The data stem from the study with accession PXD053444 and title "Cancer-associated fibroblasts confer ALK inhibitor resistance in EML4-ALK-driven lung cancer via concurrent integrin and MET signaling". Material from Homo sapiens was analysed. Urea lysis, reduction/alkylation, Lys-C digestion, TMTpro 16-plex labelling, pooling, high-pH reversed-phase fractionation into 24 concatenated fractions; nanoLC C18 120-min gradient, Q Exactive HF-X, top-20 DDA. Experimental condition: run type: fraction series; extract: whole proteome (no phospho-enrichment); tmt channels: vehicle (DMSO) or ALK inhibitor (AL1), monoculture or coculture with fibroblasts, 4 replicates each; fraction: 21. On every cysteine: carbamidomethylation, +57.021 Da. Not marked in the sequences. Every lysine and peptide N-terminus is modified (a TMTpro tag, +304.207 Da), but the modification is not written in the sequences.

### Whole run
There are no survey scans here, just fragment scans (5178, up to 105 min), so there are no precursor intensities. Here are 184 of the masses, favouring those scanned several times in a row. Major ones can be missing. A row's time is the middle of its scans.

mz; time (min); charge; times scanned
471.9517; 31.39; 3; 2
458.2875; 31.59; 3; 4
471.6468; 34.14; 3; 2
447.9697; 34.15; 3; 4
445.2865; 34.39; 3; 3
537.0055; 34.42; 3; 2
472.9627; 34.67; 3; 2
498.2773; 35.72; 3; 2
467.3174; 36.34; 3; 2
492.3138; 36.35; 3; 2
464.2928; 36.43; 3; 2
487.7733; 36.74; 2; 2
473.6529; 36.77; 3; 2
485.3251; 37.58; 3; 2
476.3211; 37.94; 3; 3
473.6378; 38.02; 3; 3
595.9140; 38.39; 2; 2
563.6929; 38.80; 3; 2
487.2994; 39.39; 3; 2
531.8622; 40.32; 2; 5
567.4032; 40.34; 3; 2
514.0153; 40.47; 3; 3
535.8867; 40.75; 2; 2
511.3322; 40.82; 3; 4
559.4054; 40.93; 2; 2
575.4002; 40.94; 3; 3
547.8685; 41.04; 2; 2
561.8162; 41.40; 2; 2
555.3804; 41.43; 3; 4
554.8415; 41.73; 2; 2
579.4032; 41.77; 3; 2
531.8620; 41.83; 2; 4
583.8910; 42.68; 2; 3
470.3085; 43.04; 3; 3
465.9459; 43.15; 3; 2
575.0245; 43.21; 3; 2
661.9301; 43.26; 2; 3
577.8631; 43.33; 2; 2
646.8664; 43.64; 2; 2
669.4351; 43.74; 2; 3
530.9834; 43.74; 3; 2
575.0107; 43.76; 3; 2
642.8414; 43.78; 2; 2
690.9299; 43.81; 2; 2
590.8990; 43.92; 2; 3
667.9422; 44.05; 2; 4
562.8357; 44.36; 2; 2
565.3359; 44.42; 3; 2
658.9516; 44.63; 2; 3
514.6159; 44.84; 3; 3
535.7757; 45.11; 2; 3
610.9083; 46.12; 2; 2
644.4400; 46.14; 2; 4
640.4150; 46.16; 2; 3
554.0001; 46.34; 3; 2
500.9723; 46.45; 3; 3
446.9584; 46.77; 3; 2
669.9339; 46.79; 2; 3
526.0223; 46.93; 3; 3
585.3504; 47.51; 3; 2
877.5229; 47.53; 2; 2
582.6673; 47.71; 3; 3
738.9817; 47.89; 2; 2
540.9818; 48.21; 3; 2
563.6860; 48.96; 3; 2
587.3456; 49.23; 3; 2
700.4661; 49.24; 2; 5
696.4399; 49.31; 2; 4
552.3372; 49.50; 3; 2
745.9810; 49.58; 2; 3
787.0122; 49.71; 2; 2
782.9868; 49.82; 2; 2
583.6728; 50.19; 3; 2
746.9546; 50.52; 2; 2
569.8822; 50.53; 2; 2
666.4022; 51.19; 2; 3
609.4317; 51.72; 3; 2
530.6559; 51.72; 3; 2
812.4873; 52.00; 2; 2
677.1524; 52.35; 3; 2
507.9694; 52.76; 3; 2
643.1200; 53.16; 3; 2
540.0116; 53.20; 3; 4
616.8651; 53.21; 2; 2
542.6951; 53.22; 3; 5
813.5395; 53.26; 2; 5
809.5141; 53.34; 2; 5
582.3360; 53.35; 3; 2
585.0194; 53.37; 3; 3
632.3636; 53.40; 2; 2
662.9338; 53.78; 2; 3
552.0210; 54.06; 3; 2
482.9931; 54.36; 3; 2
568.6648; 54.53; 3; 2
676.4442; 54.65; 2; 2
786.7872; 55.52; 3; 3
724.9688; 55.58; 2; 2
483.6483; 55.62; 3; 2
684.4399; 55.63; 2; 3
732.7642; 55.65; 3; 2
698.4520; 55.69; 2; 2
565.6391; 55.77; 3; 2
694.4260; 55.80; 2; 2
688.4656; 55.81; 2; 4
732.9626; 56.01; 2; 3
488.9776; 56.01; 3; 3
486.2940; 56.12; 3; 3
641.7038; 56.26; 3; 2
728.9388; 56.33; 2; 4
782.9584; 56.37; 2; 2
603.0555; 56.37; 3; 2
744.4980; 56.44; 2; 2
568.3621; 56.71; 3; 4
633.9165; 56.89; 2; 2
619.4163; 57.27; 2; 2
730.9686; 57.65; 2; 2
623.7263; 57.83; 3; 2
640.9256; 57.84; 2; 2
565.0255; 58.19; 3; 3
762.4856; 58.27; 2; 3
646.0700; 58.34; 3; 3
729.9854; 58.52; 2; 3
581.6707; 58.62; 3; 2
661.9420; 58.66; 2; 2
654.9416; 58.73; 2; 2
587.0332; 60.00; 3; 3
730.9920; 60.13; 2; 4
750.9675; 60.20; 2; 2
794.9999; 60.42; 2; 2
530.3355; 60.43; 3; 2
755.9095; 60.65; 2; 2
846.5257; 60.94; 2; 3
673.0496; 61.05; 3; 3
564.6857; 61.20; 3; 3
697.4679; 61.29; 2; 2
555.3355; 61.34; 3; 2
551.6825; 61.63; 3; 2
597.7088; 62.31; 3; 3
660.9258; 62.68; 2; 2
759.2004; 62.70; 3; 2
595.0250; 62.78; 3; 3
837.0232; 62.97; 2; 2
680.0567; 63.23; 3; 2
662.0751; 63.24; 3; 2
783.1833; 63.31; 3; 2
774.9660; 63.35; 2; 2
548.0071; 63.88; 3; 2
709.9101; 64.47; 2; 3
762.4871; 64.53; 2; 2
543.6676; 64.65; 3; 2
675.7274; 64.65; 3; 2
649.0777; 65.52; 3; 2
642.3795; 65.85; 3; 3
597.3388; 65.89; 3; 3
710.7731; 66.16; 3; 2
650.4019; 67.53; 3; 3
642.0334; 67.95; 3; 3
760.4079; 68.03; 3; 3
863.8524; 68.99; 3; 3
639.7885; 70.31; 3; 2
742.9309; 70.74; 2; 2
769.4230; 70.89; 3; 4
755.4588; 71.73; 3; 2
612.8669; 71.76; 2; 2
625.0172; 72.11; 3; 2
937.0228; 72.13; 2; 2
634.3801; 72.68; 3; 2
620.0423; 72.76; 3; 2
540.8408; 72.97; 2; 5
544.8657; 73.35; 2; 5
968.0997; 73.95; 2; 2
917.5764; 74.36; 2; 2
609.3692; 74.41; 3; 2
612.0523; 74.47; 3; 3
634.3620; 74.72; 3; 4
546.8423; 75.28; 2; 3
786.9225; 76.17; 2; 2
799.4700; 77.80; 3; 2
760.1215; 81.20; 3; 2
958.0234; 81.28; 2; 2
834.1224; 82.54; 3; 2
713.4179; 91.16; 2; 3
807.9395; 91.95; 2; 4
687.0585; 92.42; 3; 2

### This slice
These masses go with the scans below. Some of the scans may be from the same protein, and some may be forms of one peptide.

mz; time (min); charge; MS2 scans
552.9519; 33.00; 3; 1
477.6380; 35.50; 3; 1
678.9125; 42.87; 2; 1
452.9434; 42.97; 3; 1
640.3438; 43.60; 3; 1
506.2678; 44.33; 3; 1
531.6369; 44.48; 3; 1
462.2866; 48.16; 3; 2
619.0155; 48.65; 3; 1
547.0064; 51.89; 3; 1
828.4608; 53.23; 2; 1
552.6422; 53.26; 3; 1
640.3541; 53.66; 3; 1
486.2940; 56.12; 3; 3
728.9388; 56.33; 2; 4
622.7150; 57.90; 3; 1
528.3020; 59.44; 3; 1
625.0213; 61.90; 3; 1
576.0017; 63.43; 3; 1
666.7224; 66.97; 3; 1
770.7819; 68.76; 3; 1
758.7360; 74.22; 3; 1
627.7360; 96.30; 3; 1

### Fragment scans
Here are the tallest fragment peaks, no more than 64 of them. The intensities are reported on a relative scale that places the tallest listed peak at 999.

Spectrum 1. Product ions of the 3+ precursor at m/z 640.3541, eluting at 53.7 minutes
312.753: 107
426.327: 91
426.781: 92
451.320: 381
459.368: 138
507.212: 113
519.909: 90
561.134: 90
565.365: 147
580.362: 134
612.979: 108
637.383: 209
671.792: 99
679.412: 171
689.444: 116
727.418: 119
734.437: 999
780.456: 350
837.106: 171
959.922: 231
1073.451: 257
First choice: FLNTYQNPGEK (confidence 0.99)
Ions assigned:
- y4, 734.44
- y1, 451.32
- b4, 780.46
- y3, 637.38
- b3, 679.41
- b2, 565.37
- y2, 580.36

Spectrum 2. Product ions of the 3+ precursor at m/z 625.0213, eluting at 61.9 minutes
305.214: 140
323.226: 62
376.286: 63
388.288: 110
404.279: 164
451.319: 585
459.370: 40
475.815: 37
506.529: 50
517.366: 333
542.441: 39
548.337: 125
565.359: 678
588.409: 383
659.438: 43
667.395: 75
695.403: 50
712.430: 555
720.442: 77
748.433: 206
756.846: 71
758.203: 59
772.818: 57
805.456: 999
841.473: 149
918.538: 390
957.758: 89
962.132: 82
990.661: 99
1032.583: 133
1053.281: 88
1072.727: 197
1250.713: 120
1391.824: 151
First choice: VLACGLNEFNK (confidence 0.99)
Ions assigned:
- b5, 805.46
- y2, 565.36
- y1, 451.32
- y3, 712.43
- b6, 918.54
- b3, 588.41
- b2, 517.37
- b4, 748.43
- b1, 404.28
- y4, 841.47
- whole tag, 305.21
- b7, 1032.58
- y2-17, 548.34
- a4, 720.44
- a1, 376.29
- y3-17, 695.40

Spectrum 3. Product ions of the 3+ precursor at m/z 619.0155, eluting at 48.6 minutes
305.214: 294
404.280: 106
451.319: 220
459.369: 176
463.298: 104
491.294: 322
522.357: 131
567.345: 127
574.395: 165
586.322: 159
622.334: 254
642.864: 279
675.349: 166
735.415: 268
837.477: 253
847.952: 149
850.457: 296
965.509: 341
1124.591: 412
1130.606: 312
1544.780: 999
First choice: no peptide assigned

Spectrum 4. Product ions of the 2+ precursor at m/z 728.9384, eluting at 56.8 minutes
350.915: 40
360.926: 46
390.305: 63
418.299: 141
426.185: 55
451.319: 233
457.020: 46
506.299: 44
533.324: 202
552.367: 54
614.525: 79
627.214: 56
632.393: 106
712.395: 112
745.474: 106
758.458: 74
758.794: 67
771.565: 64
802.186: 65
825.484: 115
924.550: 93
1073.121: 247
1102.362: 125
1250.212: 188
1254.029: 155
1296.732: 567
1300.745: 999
First choice: LDVLCTK (confidence 0.99)
Ions assigned:
- y1, 451.32
- b2, 533.32
- b1, 418.30
- y4, 825.48
- y3, 712.40
- b3, 632.39
- b4, 745.47
- y5, 924.55
- a1, 390.31
- y2, 552.37

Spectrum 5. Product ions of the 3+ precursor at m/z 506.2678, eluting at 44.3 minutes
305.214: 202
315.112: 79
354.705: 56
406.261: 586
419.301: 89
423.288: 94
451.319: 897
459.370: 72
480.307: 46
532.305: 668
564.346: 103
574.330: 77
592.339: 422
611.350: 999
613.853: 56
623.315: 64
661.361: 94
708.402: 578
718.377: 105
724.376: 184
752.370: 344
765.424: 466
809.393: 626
First choice: TWCGPCK (confidence 0.99)
Ions assigned:
- y2, 611.35
- y1, 451.32
- b4, 809.39
- b1, 406.26
- y3, 708.40
- y4, 765.42
- b2, 592.34
- b3, 752.37
- whole tag, 305.21
- a3, 724.38
- a2, 564.35
- internal-CGP, 315.11
- b2-18, 574.33
- y3(2+), 354.71

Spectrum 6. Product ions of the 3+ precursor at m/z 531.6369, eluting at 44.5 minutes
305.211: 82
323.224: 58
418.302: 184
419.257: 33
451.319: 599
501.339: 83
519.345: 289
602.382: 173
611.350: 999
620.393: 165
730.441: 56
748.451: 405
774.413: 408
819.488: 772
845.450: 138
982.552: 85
First choice: LTTQAYCK (confidence 0.99)
Ions assigned:
- y2, 611.35
- b5, 819.49
- y1, 451.32
- y3, 774.41
- b4, 748.45
- b2, 519.35
- b1, 418.30
- b3-18, 602.38
- b3, 620.39
- y4, 845.45
- b6, 982.55
- b2-18, 501.34
- whole tag, 305.21
- b4-18, 730.44

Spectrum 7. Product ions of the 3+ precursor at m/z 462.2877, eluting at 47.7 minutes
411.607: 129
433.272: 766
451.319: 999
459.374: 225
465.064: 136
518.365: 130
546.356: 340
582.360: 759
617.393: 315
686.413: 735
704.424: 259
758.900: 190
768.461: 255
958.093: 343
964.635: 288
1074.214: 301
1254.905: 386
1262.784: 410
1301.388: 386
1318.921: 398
First choice: QIASVMK (confidence 0.99)
Ions assigned:
- y1, 451.32
- b1, 433.27
- y2, 582.36
- b4-18, 686.41
- b2, 546.36
- b3, 617.39
- b4, 704.42
- y4, 768.46
- a2, 518.37

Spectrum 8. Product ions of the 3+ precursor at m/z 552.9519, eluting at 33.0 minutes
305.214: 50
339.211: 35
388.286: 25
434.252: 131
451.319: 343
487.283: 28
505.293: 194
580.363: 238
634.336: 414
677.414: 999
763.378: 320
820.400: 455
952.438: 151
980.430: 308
First choice: EAEEGCPEK (confidence 0.99)
Ions assigned:
- y3, 677.41
- b5, 820.40
- b3, 634.34
- y1, 451.32
- b4, 763.38
- b6, 980.43
- y2, 580.36
- b2, 505.29
- a6, 952.44
- b1, 434.25
- whole tag, 305.21
- y3(2+), 339.21
- b2-18, 487.28

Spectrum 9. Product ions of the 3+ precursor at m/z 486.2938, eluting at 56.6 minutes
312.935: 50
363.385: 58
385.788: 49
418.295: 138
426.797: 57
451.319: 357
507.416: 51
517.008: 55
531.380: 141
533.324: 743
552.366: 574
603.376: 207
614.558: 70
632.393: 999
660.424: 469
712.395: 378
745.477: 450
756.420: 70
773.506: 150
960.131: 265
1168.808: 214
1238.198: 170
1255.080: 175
The same neutral mass as scan 4, in a different charge state and at about the same time. The peaks in common include that scan's b1, b2, b3, b4, y1, y2 and y3.
First choice: LDVLCTK (confidence 0.99)
Ions assigned:
- b3, 632.39
- b2, 533.32
- y2, 552.37
- b4, 745.48
- y3, 712.40
- y1, 451.32
- b1, 418.30

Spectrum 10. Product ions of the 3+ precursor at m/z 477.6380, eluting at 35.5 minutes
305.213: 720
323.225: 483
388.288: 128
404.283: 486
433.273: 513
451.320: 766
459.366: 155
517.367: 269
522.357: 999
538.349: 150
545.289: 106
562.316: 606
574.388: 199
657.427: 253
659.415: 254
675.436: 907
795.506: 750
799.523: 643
First choice: VIGTPHAK (confidence 0.99)
Ions assigned:
- y2, 522.36
- b4, 675.44
- y1, 451.32
- whole tag, 305.21
- b1, 404.28
- b2, 517.37
- y3, 659.42
- b4-18, 657.43
- b3, 574.39

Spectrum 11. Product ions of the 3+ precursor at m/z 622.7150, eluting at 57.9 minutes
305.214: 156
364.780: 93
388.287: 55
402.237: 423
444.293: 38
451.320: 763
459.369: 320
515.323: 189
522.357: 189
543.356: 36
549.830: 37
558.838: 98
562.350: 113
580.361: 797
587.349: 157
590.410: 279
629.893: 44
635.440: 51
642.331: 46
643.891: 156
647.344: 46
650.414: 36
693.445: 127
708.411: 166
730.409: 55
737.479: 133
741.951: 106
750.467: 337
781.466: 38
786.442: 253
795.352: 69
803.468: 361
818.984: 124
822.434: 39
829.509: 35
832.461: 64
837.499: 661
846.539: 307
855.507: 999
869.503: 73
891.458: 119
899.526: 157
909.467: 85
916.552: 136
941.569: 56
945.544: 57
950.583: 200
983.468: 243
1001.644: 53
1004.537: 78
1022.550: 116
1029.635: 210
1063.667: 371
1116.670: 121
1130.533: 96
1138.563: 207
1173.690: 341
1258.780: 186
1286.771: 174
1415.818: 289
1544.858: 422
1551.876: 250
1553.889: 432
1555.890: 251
First choice: RVQDILSGIEK (confidence 0.99)
Ions assigned:
- y2, 580.36
- y1, 451.32
- y5, 837.50
- b4(2+), 402.24
- y7, 1063.67
- b4, 803.47
- b8, 1173.69
- y4, 750.47
- b10, 1415.82
- b4-17, 786.44
- b6, 1029.64
- y6, 950.58
- b6(2+), 515.32
- a9, 1258.78
- b9, 1286.77
- b10(2+), 708.41
- b5-17, 899.53
- b8(2+), 587.35
- b9(2+), 643.89
- whole tag, 305.21
- b5, 916.55
- y3, 693.45
- b7, 1116.67
- y2-18, 562.35
- b7(2+), 558.84
- a6, 1001.64
- b7-18(2+), 549.83
- b2-17, 543.36

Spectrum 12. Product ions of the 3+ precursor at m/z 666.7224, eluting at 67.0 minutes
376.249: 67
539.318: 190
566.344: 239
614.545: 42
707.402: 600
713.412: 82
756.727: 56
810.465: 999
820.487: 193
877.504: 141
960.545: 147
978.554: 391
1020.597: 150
First choice: AYPAIGTPIPFDK (confidence 0.99)
Ions assigned:
- y4, 810.47
- b4, 707.40
- b7, 978.55
- y2, 566.34
- b5, 820.49
- b2, 539.32
- y6, 1020.60
- b7-18, 960.55
- b6, 877.50
- y3, 713.41
- b1, 376.25

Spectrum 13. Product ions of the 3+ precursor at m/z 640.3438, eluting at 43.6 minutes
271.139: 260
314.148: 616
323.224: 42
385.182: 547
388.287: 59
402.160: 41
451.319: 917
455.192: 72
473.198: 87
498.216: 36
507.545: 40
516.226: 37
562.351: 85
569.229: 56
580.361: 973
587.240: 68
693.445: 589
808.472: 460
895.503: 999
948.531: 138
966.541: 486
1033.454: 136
First choice: unknown

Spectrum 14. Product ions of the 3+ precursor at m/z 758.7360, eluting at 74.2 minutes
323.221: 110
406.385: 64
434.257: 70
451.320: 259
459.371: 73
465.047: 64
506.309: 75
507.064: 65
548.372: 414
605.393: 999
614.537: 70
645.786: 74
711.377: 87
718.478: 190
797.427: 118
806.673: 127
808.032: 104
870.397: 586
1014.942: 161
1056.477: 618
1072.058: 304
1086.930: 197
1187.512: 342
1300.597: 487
First choice: EFCEWMIQQIGPK (confidence 0.99)
Ions assigned:
- y3, 605.39
- b5, 1056.48
- b4, 870.40
- b7, 1300.60
- y2, 548.37
- b6, 1187.51
- y1, 451.32
- y4, 718.48
- b1, 434.26

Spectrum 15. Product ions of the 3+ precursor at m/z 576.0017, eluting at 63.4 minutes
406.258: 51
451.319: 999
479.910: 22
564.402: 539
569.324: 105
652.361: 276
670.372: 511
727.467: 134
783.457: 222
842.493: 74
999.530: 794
First choice: TYTLTDYLK (confidence 0.99)
Ions assigned:
- y1, 451.32
- b6, 999.53
- y2, 564.40
- b3, 670.37
- b3-18, 652.36
- b4, 783.46
- y3, 727.47
- b2, 569.32
- y4, 842.49
- b1, 406.26

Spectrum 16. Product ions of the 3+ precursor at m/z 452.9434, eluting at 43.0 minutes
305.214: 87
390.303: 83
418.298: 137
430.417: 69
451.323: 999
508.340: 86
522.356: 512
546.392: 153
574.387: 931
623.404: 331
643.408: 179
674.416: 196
First choice: IGVCTAK (confidence 0.98)
Ions assigned:
- y1, 451.32
- b3, 574.39
- y2, 522.36
- y3, 623.40
- a3, 546.39
- b1, 418.30
- whole tag, 305.21
- a1, 390.30

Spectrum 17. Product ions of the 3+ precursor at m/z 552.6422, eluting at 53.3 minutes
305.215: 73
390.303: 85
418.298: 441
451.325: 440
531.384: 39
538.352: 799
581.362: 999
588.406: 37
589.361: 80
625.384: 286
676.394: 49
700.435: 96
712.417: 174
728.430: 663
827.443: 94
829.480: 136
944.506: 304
First choice: IYFTDSSSK (confidence 0.99)
Ions assigned:
- b2, 581.36
- y2, 538.35
- b3, 728.43
- b1, 418.30
- y1, 451.33
- b5, 944.51
- y3, 625.38
- y4, 712.42
- b4, 829.48
- a3, 700.44
- y5, 827.44
- a1, 390.30
- whole tag, 305.22

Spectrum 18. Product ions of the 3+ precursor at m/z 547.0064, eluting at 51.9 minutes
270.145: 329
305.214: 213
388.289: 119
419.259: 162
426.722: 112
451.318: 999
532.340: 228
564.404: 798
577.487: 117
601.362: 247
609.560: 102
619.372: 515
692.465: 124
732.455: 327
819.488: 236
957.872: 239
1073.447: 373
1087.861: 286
First choice: NLSLSQQLK (confidence 0.99)
Ions assigned:
- y1, 451.32
- y2, 564.40
- b3, 619.37
- b4, 732.46
- b3-18, 601.36
- b5, 819.49
- b2, 532.34
- whole tag, 305.21
- b1, 419.26
- y3, 692.47

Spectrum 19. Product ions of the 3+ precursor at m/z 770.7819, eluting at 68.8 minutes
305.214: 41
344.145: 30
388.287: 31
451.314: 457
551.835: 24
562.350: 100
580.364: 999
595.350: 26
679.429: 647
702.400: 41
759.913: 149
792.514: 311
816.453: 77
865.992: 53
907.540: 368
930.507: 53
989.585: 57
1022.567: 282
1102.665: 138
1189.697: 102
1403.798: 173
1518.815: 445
First choice: RWQTLLSVDDLVEK (confidence 0.99)
Ions assigned:
- y2, 580.36
- y3, 679.43
- y1, 451.31
- b10, 1518.82
- y5, 907.54
- y4, 792.51
- y6, 1022.57
- b9, 1403.80
- b10(2+), 759.91
- b6, 1102.67
- b7, 1189.70
- y2-18, 562.35
- b11(2+), 816.45
- b5, 989.59
- b12(2+), 865.99
- b13(2+), 930.51
- whole tag, 305.21
- b9(2+), 702.40
- internal-DDL, 344.15
- b7(2+), 595.35
- b6(2+), 551.84

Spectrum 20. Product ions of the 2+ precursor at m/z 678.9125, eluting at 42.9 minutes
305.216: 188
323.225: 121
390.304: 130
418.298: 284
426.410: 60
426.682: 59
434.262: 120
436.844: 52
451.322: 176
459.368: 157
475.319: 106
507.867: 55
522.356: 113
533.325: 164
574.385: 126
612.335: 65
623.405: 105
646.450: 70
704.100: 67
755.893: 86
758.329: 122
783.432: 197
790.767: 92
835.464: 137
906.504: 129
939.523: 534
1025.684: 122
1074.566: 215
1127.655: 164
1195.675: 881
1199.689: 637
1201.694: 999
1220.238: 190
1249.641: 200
Same neutral mass as scan 16, in a different charge state and at about the same time. Shared peaks include that scan's b1, b3, y1, y2 and y3.
First choice: IGVCTAK (confidence 0.99)
Ions assigned:
- y6, 939.52
- b1, 418.30
- y4, 783.43
- whole tag, 305.22
- y1, 451.32
- b5, 835.46
- a1, 390.30
- b6, 906.50
- b3, 574.39
- y2, 522.36
- b2, 475.32
- y3, 623.41

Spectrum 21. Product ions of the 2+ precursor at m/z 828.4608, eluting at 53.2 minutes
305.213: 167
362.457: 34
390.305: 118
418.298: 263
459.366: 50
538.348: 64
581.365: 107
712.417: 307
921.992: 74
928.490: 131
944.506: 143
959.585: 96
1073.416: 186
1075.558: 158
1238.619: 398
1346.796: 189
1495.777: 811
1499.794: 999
Same neutral mass as scan 17, at another charge and at about the same time. Shared peaks include scan 17's b1, b2, b5, y2 and y4.
First choice: IYFTDSSSK (confidence 0.99)
Ions assigned:
- y8, 1238.62
- y4, 712.42
- b1, 418.30
- whole tag, 305.21
- y7, 1075.56
- b5, 944.51
- y6, 928.49
- a1, 390.31
- b2, 581.37
- y2, 538.35

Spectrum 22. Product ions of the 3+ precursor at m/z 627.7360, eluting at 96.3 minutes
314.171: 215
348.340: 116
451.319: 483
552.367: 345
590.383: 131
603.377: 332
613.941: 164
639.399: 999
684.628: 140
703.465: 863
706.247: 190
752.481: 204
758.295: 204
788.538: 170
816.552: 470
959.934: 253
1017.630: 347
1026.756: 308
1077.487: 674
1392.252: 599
First choice: VVSIIAELLSTK (confidence 0.99)
Ions assigned:
- y3, 639.40
- b4, 703.47
- y1, 451.32
- b5, 816.55
- y2, 552.37
- internal-IAE, 314.17
- y4, 752.48
- b3, 590.38

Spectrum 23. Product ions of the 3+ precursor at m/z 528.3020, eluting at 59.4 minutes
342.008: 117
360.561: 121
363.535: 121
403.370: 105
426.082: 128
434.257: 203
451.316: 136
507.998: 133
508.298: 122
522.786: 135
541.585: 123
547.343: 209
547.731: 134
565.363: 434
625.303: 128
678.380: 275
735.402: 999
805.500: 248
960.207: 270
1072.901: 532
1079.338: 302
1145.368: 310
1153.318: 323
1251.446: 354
First choice: ELMGPWNK (confidence 0.99)
Ions assigned:
- b4, 735.40
- y2, 565.36
- b3, 678.38
- b2, 547.34
- b1, 434.26
- y1, 451.32

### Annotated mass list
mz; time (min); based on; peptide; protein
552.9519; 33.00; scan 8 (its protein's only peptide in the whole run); EAEEGCPEK; HTATSF1 (rests on one peptide)
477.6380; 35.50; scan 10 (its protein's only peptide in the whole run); VIGTPHAK; NEPRO (rests on one peptide)
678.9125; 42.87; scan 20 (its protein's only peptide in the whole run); IGVCTAK; CCN2 (rests on one peptide)
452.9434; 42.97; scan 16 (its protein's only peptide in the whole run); IGVCTAK; CCN2 (rests on one peptide)
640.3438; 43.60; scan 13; unlabelled; -
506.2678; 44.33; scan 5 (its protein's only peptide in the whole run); TWCGPCK; TXN (rests on one peptide)
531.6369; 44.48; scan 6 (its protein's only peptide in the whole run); LTTQAYCK; EMC8 (rests on one peptide)
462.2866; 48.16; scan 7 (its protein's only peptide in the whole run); QIASVMK; GOT1 (rests on one peptide)
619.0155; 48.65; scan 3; unlabelled; -
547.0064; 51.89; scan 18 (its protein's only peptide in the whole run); NLSLSQQLK; PGM2 (rests on one peptide)
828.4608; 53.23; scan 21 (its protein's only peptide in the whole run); IYFTDSSSK; APMAP (rests on one peptide)
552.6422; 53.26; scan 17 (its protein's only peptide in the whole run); IYFTDSSSK; APMAP (rests on one peptide)
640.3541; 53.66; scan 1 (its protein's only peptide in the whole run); FLNTYQNPGEK; PNMA1 (rests on one peptide)
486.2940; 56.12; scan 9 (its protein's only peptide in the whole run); LDVLCTK; NT5E (rests on one peptide)
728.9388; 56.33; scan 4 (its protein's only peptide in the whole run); LDVLCTK; NT5E (rests on one peptide)
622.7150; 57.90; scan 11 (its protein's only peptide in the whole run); RVQDILSGIEK; FNDC3B (rests on one peptide)
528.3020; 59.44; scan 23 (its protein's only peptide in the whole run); ELMGPWNK; SERPINE1 (rests on one peptide)
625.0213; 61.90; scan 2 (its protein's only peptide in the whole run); VLACGLNEFNK; NEK9 (rests on one peptide)
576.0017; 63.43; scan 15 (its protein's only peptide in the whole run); TYTLTDYLK; DPP4 (rests on one peptide)
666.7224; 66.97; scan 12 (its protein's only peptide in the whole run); AYPAIGTPIPFDK; COL10A1 (rests on one peptide)
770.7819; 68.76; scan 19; RWQTLLSVDDLVEK; GNS
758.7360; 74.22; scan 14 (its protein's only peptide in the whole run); EFCEWMIQQIGPK; HLA-DMA (rests on one peptide)
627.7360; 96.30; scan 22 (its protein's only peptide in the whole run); VVSIIAELLSTK; MYO1D (rests on one peptide)